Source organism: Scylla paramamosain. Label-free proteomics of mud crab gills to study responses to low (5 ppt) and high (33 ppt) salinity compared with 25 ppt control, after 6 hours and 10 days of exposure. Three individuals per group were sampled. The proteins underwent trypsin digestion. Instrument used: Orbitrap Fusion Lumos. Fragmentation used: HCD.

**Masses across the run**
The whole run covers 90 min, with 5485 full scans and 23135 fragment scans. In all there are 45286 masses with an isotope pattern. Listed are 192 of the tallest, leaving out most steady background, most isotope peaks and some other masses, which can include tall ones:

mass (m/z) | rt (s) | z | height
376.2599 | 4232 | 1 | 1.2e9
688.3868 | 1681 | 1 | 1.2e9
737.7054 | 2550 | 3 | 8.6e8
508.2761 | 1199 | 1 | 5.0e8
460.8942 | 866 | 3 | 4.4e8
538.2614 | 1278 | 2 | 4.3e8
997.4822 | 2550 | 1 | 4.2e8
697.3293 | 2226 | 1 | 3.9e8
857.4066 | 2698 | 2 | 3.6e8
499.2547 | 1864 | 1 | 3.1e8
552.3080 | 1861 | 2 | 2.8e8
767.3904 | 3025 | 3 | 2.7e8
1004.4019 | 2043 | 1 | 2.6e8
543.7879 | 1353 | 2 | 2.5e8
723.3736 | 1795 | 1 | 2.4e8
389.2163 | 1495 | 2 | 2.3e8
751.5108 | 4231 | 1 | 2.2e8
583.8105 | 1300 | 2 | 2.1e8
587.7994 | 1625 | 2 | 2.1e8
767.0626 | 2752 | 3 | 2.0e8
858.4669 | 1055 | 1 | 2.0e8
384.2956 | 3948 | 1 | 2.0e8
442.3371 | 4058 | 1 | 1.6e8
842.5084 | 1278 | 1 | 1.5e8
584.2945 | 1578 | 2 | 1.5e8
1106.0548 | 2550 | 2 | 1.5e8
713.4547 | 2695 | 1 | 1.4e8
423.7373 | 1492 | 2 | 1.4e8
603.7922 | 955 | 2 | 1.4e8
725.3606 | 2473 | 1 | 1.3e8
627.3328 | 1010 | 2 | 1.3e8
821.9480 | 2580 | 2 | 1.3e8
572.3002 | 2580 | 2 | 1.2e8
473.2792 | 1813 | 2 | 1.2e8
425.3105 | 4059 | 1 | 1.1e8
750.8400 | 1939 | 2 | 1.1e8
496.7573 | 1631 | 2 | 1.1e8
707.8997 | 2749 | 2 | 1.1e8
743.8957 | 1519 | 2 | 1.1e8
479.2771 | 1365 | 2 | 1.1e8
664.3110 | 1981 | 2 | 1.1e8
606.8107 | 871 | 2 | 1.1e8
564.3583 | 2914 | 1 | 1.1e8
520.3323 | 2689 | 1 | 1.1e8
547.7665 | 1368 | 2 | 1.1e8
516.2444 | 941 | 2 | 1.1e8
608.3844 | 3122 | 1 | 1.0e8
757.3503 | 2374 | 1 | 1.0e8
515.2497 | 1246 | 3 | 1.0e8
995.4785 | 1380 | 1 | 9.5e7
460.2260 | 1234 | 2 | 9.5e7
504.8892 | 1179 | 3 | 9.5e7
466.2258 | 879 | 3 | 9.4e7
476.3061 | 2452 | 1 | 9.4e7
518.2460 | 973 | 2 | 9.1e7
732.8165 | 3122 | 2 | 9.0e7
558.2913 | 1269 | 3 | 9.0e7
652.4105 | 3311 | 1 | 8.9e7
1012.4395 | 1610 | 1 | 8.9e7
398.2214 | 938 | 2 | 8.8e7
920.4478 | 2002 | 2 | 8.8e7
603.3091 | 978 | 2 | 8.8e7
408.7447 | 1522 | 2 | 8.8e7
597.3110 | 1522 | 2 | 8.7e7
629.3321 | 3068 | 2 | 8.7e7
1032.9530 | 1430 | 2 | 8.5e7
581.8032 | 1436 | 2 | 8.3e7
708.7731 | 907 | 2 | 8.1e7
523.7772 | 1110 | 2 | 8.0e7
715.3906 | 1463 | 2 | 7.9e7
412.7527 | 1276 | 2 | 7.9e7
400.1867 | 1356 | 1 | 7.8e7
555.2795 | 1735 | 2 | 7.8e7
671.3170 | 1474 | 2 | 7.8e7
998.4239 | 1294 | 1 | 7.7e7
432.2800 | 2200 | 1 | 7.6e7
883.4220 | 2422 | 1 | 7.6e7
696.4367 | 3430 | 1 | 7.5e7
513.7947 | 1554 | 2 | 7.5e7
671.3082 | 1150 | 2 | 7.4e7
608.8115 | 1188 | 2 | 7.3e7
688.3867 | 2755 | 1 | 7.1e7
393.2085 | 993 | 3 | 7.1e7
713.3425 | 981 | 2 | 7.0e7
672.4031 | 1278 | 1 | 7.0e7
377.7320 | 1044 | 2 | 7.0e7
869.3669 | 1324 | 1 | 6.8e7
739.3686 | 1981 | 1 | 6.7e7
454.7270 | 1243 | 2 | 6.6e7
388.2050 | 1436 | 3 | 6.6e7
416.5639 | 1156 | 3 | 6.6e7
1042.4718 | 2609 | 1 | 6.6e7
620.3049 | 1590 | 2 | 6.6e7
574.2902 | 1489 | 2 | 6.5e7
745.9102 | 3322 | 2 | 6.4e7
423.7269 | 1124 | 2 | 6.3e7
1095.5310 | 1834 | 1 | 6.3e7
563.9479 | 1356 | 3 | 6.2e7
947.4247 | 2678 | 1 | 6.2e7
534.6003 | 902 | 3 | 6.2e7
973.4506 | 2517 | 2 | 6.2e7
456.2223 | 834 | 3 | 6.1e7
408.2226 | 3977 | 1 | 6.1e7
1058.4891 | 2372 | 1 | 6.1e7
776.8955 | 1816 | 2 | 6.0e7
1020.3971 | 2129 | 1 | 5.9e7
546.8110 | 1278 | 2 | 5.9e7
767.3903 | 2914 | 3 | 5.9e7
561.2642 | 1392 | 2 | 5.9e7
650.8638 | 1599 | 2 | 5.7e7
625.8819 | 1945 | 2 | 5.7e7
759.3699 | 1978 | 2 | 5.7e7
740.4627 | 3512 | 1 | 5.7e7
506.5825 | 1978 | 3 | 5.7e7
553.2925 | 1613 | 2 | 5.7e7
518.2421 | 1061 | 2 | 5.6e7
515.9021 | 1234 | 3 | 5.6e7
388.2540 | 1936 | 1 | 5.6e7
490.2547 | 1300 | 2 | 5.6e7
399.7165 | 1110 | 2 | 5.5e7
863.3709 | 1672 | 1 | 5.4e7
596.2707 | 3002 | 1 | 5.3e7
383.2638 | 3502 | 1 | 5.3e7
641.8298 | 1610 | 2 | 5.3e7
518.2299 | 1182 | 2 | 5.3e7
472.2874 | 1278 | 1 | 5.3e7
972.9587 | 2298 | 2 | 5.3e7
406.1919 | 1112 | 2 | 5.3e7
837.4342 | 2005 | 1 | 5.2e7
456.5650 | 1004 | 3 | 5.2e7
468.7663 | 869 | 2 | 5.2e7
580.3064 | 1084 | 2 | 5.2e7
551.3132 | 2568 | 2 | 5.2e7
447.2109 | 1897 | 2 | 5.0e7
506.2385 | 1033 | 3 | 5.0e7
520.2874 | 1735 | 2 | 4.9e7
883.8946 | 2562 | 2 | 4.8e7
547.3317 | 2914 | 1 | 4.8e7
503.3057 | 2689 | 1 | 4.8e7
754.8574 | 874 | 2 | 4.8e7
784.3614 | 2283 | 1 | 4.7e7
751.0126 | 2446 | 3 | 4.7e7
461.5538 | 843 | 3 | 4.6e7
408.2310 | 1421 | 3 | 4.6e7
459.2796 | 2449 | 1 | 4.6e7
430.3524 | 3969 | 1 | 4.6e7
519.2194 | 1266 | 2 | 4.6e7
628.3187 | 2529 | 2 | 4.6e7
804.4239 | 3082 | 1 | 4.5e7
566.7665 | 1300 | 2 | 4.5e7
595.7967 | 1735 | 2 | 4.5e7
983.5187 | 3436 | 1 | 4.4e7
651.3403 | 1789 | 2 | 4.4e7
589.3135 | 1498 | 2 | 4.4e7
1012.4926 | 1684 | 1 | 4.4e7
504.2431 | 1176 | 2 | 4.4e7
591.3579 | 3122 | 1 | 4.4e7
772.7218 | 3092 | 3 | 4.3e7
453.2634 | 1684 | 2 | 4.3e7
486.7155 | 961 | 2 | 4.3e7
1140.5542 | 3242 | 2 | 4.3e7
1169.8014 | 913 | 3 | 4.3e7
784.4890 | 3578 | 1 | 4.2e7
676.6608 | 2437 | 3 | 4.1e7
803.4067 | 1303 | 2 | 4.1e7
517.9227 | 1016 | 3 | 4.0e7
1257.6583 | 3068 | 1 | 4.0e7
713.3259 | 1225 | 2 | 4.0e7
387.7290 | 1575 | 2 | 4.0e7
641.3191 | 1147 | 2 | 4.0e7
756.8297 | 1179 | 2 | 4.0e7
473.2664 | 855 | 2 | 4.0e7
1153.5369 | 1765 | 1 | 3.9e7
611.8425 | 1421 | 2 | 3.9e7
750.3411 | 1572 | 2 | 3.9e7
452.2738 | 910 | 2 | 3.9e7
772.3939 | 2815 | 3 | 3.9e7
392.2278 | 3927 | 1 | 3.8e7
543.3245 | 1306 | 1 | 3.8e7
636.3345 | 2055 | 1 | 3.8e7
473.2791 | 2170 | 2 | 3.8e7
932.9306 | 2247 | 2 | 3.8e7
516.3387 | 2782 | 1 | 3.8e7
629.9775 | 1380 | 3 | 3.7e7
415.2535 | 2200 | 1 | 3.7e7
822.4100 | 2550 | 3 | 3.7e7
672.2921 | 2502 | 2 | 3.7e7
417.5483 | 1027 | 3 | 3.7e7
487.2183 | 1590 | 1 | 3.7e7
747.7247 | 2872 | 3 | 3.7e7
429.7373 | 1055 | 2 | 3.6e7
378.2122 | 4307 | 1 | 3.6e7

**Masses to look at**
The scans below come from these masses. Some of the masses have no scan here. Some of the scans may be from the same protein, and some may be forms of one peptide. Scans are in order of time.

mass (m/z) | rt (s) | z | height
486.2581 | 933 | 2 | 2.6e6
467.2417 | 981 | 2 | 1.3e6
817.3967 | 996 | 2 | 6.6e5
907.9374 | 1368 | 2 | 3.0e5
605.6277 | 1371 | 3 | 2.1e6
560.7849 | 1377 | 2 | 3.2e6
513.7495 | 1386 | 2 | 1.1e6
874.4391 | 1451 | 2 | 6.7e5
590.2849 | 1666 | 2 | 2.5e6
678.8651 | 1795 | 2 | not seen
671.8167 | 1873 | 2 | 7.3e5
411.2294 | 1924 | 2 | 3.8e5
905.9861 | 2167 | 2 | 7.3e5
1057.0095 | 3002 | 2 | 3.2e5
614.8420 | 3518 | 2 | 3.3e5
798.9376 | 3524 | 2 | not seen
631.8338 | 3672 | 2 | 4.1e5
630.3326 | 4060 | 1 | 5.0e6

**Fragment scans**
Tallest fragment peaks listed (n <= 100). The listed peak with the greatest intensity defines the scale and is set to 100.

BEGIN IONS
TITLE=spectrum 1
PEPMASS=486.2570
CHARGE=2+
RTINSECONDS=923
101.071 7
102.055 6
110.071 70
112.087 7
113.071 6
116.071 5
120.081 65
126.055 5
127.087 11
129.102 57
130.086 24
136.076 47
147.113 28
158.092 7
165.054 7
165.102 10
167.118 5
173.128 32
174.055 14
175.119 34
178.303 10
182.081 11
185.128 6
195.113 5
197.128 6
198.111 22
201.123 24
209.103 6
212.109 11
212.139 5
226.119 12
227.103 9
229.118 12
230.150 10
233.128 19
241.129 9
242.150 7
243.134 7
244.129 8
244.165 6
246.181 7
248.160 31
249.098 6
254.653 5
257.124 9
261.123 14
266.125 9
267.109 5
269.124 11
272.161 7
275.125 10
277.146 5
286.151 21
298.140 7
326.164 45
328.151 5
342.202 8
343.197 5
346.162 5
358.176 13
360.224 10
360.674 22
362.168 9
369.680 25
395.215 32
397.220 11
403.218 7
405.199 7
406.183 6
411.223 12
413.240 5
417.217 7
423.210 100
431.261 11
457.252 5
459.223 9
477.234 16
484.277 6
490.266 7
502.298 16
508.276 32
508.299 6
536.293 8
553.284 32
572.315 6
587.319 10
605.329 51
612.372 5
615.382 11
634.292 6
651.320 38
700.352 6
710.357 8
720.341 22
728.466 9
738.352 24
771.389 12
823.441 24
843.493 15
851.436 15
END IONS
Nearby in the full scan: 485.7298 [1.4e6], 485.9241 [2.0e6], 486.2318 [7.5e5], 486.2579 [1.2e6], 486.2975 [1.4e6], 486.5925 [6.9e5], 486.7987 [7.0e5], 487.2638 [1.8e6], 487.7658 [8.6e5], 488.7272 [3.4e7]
Identified fragments: 110.07: imm(H), 120.08: imm(F), 175.12: y1, 553.28: y5, 173.13: a2, 201.12: b2, 771.39: y7, 710.36: b7, 112.09: imm(R-17), 158.09: y1-17, 272.16: b3, 700.35: y6, 244.17: a3, 277.15: y5(2+)
Possible identities:
1) SLAFPGHSR, probability 50%

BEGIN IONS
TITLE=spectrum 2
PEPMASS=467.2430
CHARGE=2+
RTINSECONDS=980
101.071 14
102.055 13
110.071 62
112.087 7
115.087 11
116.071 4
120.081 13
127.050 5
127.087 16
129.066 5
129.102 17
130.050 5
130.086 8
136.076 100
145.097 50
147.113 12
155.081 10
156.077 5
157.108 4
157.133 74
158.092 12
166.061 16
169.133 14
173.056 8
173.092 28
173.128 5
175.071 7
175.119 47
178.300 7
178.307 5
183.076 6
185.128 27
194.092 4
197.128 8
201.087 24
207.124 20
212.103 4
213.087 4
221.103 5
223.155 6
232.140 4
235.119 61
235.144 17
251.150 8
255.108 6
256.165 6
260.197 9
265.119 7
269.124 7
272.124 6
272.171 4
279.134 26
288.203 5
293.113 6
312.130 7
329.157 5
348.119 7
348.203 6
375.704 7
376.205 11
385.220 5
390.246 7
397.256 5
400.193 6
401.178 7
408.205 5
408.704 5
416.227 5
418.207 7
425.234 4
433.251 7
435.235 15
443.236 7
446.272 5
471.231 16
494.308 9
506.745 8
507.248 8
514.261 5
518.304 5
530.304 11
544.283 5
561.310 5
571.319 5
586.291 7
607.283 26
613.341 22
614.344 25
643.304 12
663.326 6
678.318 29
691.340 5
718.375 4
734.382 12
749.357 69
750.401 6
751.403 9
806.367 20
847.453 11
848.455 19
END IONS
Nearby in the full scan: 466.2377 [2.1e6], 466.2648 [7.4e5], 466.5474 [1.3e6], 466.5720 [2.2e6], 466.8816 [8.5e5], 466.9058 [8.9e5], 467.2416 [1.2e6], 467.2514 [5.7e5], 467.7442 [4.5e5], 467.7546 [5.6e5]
Identified fragments: 136.08: imm(Y), 157.13: a2, 749.36: y7, 678.32: y6, 185.13: b2, 607.28: y5, 279.13: y2, 435.24: y3, 112.09: imm(R-17), 418.21: y3-17, 400.19: int. AGDR, 256.17: b3, 329.16: int. GDR
Possible identities:
1) AIAAGDRPY, probability 98%

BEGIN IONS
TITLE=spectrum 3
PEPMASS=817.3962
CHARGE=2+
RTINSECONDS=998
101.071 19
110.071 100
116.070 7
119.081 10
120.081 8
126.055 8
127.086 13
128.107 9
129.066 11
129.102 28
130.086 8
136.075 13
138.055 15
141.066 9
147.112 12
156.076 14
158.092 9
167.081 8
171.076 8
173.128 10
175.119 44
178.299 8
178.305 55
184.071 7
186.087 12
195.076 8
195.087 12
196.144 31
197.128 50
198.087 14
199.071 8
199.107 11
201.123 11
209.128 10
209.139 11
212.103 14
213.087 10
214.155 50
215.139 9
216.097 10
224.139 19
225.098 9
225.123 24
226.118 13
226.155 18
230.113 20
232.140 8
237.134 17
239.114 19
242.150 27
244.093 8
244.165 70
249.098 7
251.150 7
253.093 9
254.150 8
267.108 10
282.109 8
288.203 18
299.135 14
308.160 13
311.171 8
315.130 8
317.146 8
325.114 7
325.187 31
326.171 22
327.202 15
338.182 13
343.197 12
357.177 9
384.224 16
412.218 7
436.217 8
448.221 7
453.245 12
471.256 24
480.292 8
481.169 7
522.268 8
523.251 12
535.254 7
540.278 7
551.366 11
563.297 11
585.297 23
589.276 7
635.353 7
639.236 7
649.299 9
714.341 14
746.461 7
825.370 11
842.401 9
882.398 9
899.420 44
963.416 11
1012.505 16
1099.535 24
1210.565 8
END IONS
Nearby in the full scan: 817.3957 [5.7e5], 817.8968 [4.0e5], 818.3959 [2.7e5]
Identified fragments: 244.17: y2, 214.16: a2, 899.42: y9-64, 325.19: b3-18, 129.10: y1-18, 242.15: b2, 1099.54: b10, 225.12: b2-17, 471.26: b4, 585.30: y6-64, 326.17: b3-17, 101.07: a1, 224.14: b2-18, 226.16: y2-18, 384.22: y4-64, 1012.51: y10-64, 327.20: y3-64, 714.34: y7-64, 299.14: int. TQS-18, 343.20: b3, 453.25: b4-18, 147.11: y1, 963.42: y9, 649.30: y6, 842.40: y8-64, 315.13: int. GQE, 130.09: y1-17, 317.15: int. TQS, 535.25: y5, 540.28: b5-18, 448.22: y4
Possible identities:
1) QLTQSLGQENSGM(ox)PK, probability 99%

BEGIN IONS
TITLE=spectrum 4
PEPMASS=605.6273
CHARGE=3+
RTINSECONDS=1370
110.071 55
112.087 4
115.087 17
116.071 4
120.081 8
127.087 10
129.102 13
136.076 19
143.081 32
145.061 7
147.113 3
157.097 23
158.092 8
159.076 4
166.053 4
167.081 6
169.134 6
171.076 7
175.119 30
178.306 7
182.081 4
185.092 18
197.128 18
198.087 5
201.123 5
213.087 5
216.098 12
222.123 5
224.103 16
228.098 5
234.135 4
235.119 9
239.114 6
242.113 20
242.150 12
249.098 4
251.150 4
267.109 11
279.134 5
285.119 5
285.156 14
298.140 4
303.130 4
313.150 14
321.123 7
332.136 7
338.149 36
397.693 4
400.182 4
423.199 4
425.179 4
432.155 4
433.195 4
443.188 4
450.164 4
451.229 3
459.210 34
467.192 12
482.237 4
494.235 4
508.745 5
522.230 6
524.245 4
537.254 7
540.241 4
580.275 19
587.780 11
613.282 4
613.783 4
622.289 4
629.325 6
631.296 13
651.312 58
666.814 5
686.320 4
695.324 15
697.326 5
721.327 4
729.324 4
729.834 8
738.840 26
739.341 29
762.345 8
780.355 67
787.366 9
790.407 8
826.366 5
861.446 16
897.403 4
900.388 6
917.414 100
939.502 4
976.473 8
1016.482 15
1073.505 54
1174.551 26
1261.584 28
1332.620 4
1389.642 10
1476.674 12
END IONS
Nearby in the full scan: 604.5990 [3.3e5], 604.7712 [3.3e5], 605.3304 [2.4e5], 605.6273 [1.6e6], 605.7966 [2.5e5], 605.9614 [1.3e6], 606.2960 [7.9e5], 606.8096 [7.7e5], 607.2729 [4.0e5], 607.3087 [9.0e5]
Identified fragments: 917.41: y7, 780.36: y6, 651.31: y5, 110.07: imm(H), 1073.51: y9, 338.15: y2, 459.21: y7(2+), 143.08: b2, 175.12: y1, 739.34: y14(2+) isotope, 1261.58: y11, 1174.55: y10, 738.84: y14(2+), 157.10: int. GV, 242.11: int. PSG, 580.28: y4, 197.13: int. VP, 185.09: int. PS, 115.09: a2, 224.10: int. PSG-18, 1016.48: y8, 695.32: y13(2+), 313.15: int. PSGA, 631.30: y11(2+), 129.10: int. GV-28, 216.10: int. SGA, 242.15: b3, 1476.67: y14, 467.19: y3, 267.11: int. HE, 587.78: y10(2+), 1389.64: y13, 787.37: y15(2+), 762.35: y6-18, 158.09: y1-17, 729.83: y14-18(2+), 321.12: y2-17, 145.06: int. SG, 537.25: y9(2+), 239.11: int. HE-28, 900.39: y7-17, 169.13: int. VP-28, 167.08: int. PS-18, 666.81: y12(2+), 198.09: int. SGA-18, 508.75: y8(2+), 1332.62: y12, 159.08: int. AS, 112.09: imm(R-17), 686.32: y13-18(2+), 303.13: int. SGAS, 400.18: int. PSGAS, 249.10: int. HE-18, 622.29: y11-18(2+), 450.16: y3-17, 423.20: int. GVHE, 451.23: int. HEAL
Possible identities:
1) AAVPSGASTGVHEALEM(diox)R, probability 90%

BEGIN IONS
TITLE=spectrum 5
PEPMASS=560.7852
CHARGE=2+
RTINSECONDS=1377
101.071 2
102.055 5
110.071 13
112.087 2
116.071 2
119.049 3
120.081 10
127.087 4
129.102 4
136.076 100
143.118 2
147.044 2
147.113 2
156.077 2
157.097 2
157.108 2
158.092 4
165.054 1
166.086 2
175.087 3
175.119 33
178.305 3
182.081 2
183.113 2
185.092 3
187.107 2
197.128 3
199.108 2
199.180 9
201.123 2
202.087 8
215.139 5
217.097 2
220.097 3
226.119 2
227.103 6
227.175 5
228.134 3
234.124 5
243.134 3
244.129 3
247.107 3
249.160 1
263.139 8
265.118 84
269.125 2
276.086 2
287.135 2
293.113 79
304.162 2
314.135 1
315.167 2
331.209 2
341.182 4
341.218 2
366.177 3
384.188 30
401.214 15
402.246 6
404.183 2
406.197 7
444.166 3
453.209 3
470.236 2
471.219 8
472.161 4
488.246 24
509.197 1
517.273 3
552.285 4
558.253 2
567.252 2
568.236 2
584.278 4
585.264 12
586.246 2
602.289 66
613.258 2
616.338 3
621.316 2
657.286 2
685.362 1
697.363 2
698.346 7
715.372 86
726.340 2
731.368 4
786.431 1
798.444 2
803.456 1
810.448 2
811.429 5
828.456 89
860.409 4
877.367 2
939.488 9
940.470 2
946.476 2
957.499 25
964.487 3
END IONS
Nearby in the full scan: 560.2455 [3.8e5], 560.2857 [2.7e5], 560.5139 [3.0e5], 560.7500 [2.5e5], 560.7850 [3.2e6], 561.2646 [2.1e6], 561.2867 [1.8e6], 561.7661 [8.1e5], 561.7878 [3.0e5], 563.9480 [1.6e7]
Identified fragments: 136.08: imm(Y), 828.46: y7, 715.37: y6, 265.12: a2, 293.11: b2, 602.29: y5, 175.12: y1, 384.19: y3-17, 957.50: y8, 488.25: y4, 401.21: y3, 585.26: y5-17, 199.18: int. IL-28, 939.49: y8-18, 471.22: y4-17, 698.35: y6-17, 406.20: b3, 227.10: int. PE, 811.43: y7-17, 215.14: int. EI-28, 227.18: int. IL, 102.06: imm(E), 158.09: y1-17, 584.28: y5-18, 228.13: int. LN, 243.13: int. EI, 185.09: int. SP, 470.24: y4-18, 112.09: imm(R-17), 157.11: y1-18, 697.36: y6-18, 199.11: int. PE-28, 315.17: int. LNS, 157.10: int. SP-28, 810.45: y7-18, 287.14: y2-17, 341.22: int. ILN, 940.47: y8-17, 304.16: y2, 314.14: int. SPE
Possible identities:
1) YEILNSPER, probability 99%

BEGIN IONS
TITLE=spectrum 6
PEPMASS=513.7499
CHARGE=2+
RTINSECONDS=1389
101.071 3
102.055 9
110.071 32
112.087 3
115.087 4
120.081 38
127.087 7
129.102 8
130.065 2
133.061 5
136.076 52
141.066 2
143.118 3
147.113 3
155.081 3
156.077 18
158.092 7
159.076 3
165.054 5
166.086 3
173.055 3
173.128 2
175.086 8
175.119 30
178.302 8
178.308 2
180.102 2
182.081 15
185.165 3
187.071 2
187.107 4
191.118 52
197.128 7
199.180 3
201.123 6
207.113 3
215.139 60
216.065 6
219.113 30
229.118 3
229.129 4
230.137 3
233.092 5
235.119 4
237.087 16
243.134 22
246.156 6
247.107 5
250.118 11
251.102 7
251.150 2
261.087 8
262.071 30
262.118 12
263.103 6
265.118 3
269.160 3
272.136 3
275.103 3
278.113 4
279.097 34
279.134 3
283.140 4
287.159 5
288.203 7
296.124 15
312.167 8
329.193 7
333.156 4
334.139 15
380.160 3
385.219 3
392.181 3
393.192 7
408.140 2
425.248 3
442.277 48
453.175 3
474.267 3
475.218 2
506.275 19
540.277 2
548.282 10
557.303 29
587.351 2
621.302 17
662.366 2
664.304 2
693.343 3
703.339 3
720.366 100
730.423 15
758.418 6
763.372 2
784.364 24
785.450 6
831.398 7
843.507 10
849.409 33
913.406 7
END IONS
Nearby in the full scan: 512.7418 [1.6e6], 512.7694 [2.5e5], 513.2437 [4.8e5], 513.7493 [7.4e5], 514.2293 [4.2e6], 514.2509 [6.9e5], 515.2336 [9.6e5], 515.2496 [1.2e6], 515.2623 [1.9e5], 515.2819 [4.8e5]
Identified fragments: 720.37: y6-64, 215.14: a2, 136.08: imm(Y), 442.28: y4-64, 849.41: y7-64, 175.12: y1, 557.30: y5-64, 784.36: y6, 243.13: b2, 506.28: y4, 621.30: y5, 102.06: imm(E), 329.19: y3-64, 913.41: y7, 158.09: y1-17, 393.19: y3, 246.16: y2, 229.13: y2-17, 392.18: int. YDI, 112.09: imm(R-17), 408.14: int. EYD
Possible identities:
1) LEYDIM(ox)AR, probability 99%

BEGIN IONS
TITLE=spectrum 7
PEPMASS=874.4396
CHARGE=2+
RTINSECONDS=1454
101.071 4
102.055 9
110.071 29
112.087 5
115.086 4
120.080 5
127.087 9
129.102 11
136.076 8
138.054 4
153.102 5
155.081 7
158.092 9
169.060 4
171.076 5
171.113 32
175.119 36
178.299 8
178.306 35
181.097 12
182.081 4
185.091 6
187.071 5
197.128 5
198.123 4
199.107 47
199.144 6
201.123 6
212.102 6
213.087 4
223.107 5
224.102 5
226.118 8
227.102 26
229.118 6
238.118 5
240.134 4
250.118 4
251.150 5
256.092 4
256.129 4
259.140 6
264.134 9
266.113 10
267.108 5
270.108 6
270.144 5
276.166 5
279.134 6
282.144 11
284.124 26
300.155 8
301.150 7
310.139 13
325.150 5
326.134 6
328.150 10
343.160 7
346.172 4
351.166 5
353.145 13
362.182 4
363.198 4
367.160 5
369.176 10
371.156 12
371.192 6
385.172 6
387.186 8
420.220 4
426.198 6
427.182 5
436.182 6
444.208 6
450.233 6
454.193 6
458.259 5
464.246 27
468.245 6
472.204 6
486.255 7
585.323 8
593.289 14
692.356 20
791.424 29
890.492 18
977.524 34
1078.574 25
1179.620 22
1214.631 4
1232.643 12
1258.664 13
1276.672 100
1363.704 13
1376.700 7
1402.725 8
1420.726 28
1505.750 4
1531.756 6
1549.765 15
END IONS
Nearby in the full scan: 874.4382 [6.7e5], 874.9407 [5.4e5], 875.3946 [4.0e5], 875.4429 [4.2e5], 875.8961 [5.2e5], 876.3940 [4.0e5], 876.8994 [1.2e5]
Identified fragments: 1276.67: y12, 199.11: b2, 175.12: y1, 977.52: y9, 171.11: a2, 791.42: y7, 1420.73: y14, 464.25: y4, 227.10: int. PE, 284.12: int. PEG, 1078.57: y10, 1179.62: y11, 692.36: y6, 890.49: y8, 1549.77: y15, 593.29: y5, 1363.70: y13, 1258.66: y12-18, 310.14: b3-18, 371.16: int. PEGS, 181.10: b2-18, 328.15: b3, 266.11: int. PEG-18, 158.09: y1-17, 102.06: imm(E), 300.16: a3, 1402.73: y14-18, 387.19: int. SPTT, 585.32: int. PTTSVV, 486.26: int. PTTSV, 343.16: int. GSPT, 1531.76: y15-18, 185.09: int. SP, 444.21: a5, 199.14: int. VV, 201.12: int. VE-28, 454.19: b5-18, 472.20: b5, 259.14: y2-17, 385.17: b4, 229.12: int. VE, 187.07: int. EG, 367.16: b4-18, 112.09: imm(R-17), 276.17: y2, 363.20: y3, 169.06: int. EG-18, 346.17: y3-17
Possible identities:
1) TPEGSPTTSVVVETSTR, probability 99%

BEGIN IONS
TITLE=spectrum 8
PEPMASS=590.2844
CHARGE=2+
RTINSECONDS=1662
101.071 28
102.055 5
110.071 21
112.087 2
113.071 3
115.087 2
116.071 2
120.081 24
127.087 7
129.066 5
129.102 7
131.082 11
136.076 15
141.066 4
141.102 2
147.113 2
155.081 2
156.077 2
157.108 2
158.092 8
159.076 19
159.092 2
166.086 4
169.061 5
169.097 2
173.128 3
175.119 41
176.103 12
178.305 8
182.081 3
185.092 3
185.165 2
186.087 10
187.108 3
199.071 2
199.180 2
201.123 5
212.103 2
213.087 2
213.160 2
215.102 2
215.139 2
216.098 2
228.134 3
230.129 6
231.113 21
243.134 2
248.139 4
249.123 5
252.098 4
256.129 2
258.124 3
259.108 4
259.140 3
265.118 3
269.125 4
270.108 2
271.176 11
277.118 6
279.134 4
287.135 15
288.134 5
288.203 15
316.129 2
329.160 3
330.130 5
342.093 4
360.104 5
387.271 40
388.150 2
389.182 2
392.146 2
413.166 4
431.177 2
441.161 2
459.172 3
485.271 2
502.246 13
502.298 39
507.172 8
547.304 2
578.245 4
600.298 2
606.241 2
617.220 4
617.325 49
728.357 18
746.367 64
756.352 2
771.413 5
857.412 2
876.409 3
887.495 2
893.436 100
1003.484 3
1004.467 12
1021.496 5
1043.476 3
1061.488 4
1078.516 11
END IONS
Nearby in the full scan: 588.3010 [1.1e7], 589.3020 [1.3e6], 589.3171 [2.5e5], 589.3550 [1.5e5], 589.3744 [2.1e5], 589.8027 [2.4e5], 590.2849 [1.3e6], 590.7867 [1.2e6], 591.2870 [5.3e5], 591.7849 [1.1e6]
Identified fragments: 893.44: y7, 746.37: y6, 617.33: y5, 175.12: y1, 387.27: y3, 502.30: y4, 101.07: imm(Q), 120.08: imm(F), 159.08: b2, 728.36: y6-18, 287.14: b3, 288.20: y2, 502.25: y8-18(2+), 1004.47: y8-17, 271.18: y2-17, 131.08: a2, 1078.52: y9, 186.09: int. GQ, 507.17: int. FEDD, 158.09: y1-17, 277.12: int. FE, 360.10: int. EDD, 102.06: imm(E), 330.13: int. DDV, 1021.50: y8, 249.12: int. FE-28, 342.09: int. EDD-18, 259.11: int. FE-18, 1061.49: y9-17, 269.13: b3-18, 141.07: b2-18, 259.14: a3, 1003.48: y8-18, 459.17: int. EDDV, 187.11: int. DV-28, 876.41: y7-17, 185.17: int. VL-28, 112.09: imm(R-17), 600.30: y5-17, 213.16: int. VL, 157.11: y1-18, 392.15: int. FED, 270.11: b3-17, 215.10: int. DV, 485.27: y4-17
Possible identities:
1) TGQFEDDVLR, probability 99%

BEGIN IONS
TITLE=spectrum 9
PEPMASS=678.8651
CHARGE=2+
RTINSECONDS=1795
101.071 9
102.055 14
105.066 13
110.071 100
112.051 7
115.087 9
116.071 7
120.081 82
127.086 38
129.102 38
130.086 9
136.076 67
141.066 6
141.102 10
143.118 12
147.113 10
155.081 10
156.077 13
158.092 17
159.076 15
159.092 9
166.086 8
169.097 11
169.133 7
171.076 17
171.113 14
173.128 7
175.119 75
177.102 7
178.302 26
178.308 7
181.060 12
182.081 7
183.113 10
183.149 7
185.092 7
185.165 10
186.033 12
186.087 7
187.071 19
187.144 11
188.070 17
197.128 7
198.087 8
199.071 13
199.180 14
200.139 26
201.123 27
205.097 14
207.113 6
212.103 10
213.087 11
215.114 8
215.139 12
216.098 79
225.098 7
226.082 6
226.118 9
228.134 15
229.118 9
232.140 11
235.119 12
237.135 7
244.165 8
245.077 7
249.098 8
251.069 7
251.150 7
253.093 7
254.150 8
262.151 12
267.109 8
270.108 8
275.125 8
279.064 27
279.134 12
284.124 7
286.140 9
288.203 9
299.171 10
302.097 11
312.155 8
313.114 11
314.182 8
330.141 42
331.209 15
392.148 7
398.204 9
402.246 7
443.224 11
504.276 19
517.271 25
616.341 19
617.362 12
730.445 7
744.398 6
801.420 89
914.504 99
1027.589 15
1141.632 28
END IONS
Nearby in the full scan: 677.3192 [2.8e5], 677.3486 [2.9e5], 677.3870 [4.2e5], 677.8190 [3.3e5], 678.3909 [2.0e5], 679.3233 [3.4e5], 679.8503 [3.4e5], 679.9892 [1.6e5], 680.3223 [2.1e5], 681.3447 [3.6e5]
Identified fragments: 914.50: y9, 801.42: y8, 216.10: b2, 175.12: y1, 330.14: b3, 1141.63: y11, 517.27: y5, 616.34: y6, 158.09: y1-17, 331.21: y3, 1027.59: y10, 102.06: imm(E), 199.07: b2-17, 313.11: b3-17, 443.22: b4, 232.14: y2, 299.17: int. IGQ, 101.07: imm(Q), 286.14: int. VGE, 198.09: b2-18, 314.18: y3-17, 215.11: y2-17, 744.40: y7
Possible identities:
1) SQNIIGQVGEVGR, probability 99%

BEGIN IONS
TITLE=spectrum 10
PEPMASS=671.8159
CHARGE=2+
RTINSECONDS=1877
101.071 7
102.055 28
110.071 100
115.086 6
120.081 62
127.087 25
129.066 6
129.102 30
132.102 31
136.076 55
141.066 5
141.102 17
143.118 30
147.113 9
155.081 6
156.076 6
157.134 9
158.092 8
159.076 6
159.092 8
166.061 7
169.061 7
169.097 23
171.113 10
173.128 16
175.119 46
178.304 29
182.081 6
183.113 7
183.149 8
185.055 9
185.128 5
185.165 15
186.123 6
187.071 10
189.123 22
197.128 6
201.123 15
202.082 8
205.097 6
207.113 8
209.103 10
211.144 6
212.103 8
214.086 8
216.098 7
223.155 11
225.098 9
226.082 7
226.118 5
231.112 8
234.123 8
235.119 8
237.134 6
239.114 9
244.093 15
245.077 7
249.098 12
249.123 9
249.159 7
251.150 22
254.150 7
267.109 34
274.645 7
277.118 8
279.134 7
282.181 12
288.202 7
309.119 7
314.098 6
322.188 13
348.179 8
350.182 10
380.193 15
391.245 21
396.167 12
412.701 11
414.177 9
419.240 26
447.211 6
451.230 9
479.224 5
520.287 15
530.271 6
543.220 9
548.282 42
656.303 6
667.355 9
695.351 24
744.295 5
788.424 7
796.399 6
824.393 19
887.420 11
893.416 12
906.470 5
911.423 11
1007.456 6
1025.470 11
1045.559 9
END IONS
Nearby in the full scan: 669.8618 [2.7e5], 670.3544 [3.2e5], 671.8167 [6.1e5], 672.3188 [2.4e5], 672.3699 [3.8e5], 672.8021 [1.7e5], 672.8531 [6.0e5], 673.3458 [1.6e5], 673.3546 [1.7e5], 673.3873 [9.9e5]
Identified fragments: 110.07: imm(H), 120.08: imm(F), 548.28: b5, 132.10: y1, 102.06: imm(E), 419.24: b4, 695.35: b6, 169.10: b2, 189.12: y2, 391.25: a4, 824.39: b7, 141.10: a2, 520.29: a5, 380.19: int. LHE, 322.19: int. ALH, 282.18: b3, 893.42: b8-18, 396.17: int. HEF-18, 412.70: b7(2+), 1025.47: b9, 911.42: b8, 171.11: y2-18, 414.18: int. HEF, 451.23: int. ALHE, 543.22: int. HEFE, 667.36: a6, 348.18: b6(2+), 530.27: b5-18, 447.21: b8-18(2+), 1007.46: b9-18, 796.40: a7
Possible identities:
1) PALHEFESNEGL, probability 99%

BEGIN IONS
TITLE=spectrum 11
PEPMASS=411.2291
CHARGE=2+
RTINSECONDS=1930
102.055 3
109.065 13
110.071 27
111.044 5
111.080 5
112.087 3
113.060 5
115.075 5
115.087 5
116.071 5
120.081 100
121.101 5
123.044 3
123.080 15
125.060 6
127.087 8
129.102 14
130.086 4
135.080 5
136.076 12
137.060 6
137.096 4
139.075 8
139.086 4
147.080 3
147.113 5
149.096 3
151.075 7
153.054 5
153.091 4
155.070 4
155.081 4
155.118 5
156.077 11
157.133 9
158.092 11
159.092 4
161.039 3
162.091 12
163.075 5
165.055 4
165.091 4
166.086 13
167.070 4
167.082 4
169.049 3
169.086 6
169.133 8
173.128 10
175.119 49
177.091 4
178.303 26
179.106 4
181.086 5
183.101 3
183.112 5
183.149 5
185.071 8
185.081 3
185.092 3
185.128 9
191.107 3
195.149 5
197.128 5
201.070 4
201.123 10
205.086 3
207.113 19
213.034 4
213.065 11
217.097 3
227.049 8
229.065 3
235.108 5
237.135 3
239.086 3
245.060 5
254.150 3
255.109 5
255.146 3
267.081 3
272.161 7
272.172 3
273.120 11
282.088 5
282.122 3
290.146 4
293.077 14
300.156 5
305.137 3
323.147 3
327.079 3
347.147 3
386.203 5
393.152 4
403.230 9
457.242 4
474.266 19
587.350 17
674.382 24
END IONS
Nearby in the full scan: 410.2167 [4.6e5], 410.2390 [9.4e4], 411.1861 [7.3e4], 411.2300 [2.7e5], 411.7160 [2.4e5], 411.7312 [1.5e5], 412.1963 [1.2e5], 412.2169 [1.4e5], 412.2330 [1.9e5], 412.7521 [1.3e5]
Identified fragments: 120.08: imm(F), 175.12: y1, 674.38: y6, 474.27: y4, 207.11: a2, 587.35: y5, 158.09: y1-17, 273.12: y2-17, 403.23: y3, 272.16: int. SLA, 386.20: y3-17, 235.11: b2, 300.16: int. ALD, 457.24: y4-17, 290.15: y2, 217.10: b2-18, 254.15: int. SLA-18, 112.09: imm(R-17)
Possible identities:
1) FSLALDR, probability 95%

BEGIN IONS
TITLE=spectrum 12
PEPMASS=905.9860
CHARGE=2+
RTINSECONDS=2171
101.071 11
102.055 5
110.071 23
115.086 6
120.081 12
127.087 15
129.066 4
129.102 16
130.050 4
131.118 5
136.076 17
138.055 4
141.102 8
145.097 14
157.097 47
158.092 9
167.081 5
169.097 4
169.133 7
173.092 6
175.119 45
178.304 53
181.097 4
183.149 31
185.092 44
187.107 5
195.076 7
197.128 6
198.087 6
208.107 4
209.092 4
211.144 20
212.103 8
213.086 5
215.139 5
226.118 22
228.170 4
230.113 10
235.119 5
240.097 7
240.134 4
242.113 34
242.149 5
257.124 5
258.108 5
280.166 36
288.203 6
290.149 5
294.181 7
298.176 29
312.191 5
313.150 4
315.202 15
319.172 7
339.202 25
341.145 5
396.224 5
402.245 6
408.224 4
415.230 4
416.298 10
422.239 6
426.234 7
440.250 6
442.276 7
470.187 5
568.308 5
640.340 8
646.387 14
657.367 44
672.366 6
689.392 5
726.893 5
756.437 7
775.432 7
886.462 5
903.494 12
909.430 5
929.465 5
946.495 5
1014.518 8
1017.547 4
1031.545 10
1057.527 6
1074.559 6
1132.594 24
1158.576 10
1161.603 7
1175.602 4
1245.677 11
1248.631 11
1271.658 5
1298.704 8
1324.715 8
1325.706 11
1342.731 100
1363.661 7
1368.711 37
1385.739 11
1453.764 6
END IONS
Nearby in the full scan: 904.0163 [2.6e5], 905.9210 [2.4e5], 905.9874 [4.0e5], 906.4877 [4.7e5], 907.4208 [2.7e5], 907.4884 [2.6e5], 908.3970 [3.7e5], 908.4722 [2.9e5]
Identified fragments: no assignments
Possible identities: unidentified

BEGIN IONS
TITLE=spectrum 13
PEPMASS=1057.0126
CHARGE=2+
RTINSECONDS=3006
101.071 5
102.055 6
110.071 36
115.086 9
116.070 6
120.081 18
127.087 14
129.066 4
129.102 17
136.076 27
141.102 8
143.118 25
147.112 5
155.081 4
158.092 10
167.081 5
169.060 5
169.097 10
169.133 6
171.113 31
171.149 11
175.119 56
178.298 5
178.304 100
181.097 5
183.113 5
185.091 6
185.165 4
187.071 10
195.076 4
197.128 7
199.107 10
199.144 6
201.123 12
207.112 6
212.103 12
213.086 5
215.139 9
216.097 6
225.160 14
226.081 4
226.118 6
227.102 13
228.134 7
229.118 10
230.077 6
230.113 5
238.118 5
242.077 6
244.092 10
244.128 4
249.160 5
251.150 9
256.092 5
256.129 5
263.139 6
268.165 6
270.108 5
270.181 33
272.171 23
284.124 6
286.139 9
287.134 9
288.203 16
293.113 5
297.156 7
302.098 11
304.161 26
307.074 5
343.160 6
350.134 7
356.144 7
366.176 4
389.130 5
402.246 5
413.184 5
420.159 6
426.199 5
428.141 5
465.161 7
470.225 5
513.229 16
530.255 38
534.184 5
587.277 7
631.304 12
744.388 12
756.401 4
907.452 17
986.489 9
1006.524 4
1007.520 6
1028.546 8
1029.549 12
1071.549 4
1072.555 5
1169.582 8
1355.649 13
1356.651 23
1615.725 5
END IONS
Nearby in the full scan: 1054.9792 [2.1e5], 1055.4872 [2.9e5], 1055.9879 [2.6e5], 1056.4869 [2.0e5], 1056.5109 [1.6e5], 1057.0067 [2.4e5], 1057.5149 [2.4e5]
Identified fragments: 175.12: y1, 530.26: y4, 270.18: b3, 171.11: b2, 136.08: imm(Y), 304.16: y2, 143.12: a2, 1356.65: y11 isotope, 907.45: y7, 513.23: y4-17, 1355.65: y11, 631.30: y5, 744.39: y6, 302.10: int. N(deam)GE, 158.09: y1-17, 286.14: int. VEG, 287.13: y2-17, 1169.58: y9, 350.13: int. GEY, 465.16: int. N(deam)GEY, 356.14: int. PEE, 1007.52: y8 isotope, 102.06: imm(E), 426.20: int. YVY, 389.13: int. EGSN(deam), 1006.52: y8
Possible identities:
1) GLVVEGSN(deam)GEYVYLTPEER picked at isotope +1, probability 90%

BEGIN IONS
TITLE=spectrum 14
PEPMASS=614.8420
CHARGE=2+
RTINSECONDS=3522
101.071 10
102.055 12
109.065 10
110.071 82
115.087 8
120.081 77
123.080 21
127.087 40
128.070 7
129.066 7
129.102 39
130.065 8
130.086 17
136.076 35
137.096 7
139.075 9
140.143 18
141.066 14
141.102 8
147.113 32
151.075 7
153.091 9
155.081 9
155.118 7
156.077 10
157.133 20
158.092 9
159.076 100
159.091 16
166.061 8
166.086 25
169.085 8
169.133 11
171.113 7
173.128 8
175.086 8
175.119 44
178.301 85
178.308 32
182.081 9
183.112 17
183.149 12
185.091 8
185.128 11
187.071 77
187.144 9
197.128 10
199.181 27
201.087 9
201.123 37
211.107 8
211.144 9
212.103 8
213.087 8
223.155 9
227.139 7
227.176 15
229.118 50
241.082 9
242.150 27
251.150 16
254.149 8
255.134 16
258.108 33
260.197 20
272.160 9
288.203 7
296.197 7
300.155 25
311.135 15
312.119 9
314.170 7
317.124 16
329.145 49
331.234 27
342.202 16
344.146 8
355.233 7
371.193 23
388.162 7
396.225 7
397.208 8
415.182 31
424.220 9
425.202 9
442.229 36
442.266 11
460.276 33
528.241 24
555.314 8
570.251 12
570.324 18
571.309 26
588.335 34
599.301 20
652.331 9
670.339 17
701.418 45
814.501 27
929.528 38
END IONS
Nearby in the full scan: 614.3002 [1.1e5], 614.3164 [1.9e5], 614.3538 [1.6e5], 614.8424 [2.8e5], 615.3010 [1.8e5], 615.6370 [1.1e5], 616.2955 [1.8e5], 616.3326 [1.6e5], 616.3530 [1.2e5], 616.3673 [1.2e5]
Identified fragments: 159.08: a2, 187.07: b2, 329.15: int. QEA, 701.42: y6, 129.10: y1-18, 929.53: y8, 442.23: int. IQEA, 588.34: y5, 460.28: y4, 147.11: y1, 415.18: b4, 331.23: y3, 814.50: y7, 571.31: y5-17, 300.16: b3, 371.19: int. IQE, 260.20: y2, 570.32: y5-18, 130.09: y1-17, 342.20: int. LDL, 311.14: int. QEA-18, 102.06: imm(E), 442.27: y4-18, 101.07: imm(Q), 272.16: a3, 314.17: int. EAI, 355.23: int. LIQ
Possible identities:
1) DALDLIQEAIK, probability 99%

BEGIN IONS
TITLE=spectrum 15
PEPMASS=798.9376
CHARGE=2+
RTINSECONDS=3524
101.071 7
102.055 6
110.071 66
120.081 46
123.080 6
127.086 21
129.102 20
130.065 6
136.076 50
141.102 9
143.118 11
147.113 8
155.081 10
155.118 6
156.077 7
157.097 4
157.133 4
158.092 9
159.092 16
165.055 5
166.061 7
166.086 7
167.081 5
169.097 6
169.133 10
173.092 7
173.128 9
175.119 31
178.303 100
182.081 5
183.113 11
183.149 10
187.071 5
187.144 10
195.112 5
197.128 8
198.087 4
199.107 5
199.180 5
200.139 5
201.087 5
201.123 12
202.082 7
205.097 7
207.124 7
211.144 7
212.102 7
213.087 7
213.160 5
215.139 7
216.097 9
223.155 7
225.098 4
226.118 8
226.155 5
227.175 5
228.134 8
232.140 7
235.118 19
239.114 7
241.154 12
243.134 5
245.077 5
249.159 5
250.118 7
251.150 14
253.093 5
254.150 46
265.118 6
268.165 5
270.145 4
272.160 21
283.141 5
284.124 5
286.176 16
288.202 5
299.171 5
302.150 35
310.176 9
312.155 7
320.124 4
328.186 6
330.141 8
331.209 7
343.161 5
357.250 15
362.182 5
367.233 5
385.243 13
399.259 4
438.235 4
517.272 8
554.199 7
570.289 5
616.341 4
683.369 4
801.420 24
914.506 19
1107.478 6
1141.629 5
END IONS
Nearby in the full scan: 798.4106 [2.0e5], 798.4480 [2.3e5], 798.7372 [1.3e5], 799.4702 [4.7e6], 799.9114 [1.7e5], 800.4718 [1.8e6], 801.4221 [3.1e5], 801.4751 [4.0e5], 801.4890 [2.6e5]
Identified fragments: 175.12: y1, 801.42: y8, 914.51: y9, 241.15: b2, 310.18: b3-18, 158.09: y1-17, 517.27: y5, 331.21: y3, 232.14: y2, 101.07: imm(Q), 328.19: b3, 102.06: imm(E), 213.16: a2, 1141.63: y11, 570.29: b5, 683.37: b6, 616.34: y6, 438.24: b4-18
Possible identities:
1) (fo)-VLSQNIIGQVGEVGR, probability 40%

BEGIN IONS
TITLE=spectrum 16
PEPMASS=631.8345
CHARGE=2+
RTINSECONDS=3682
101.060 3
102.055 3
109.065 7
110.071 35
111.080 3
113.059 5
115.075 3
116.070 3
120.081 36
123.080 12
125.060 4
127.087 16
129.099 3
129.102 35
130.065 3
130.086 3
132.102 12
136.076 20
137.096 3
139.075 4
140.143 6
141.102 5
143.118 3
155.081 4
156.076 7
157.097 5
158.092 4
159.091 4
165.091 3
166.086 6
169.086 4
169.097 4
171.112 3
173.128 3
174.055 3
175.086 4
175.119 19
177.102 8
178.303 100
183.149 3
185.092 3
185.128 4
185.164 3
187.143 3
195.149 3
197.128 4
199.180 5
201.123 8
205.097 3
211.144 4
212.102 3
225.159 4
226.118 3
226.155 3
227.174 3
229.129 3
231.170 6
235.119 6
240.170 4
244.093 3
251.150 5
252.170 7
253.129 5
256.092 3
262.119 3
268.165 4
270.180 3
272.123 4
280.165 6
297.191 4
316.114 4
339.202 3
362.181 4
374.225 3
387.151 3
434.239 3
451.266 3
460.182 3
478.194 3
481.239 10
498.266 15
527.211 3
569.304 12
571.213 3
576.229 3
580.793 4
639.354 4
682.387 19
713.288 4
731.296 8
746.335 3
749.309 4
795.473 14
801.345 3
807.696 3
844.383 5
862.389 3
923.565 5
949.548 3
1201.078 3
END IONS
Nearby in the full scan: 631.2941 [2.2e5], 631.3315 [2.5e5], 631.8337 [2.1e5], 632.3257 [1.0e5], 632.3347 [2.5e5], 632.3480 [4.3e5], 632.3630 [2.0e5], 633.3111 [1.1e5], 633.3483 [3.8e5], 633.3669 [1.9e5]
Identified fragments: no assignments
Possible identities: no peptide assigned

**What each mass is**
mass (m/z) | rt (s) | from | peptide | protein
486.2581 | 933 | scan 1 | SLAFPGHSR (uncertain) | ATP synthase-coupling factor 6, mitochondrial (A0AAW0V307), if the peptide is right
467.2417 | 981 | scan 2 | AIAAGDRPY | Spectrin alpha chain (A0AAW0UPI8)
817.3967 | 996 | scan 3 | QLTQSLGQENSGM(ox)PK | Dihydropteridine reductase (A0AAW0UAF1)
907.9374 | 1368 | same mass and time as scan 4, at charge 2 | AAVPSGASTGVHEALEM(diox)R | Enolase (A0AAW0T5Y7)
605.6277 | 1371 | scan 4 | AAVPSGASTGVHEALEM(diox)R | Enolase (A0AAW0T5Y7)
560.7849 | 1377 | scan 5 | YEILNSPER | 14-3-3 protein epsilon (A0AAW0SNI1)
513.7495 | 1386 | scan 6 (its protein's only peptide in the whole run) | LEYDIM(ox)AR | PurE domain-containing protein (A0AAW0SQZ4) (rests on one peptide)
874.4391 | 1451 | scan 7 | TPEGSPTTSVVVETSTR | Laminin subunit alpha (A0AAW0TGI6)
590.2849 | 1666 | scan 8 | TGQFEDDVLR | Mannan endo-1,4-beta-mannosidase (A0AAW0UK19)
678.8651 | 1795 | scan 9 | SQNIIGQVGEVGR | ATP synthase subunit gamma (A0AAW0T0H7)
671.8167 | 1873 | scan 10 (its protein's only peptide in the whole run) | PALHEFESNEGL | glutathione transferase (A0AAW0URR1) (rests on one peptide)
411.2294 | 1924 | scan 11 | FSLALDR | ATP synthase-coupling factor 6, mitochondrial (A0AAW0V307)
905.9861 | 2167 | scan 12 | not assigned | -
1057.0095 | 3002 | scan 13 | GLVVEGSN(deam)GEYVYLTPEER picked at isotope +1 | 4-hydroxy-2-oxoglutarate aldolase, mitochondrial (A0AAW0USC0)
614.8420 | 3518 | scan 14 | DALDLIQEAIK | Enolase (A0AAW0T5Y7)
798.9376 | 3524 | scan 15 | (fo)-VLSQNIIGQVGEVGR (only a guess) | ATP synthase subunit gamma (A0AAW0T0H7), if the peptide is right
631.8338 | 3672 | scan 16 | not assigned | -
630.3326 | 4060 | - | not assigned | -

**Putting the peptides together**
- Scans 4 and 14: 2 peptides of Enolase (O3P69_015261, A0AAW0T5Y7). These scans cover residues 33-50 and 222-232 of its 486 residues.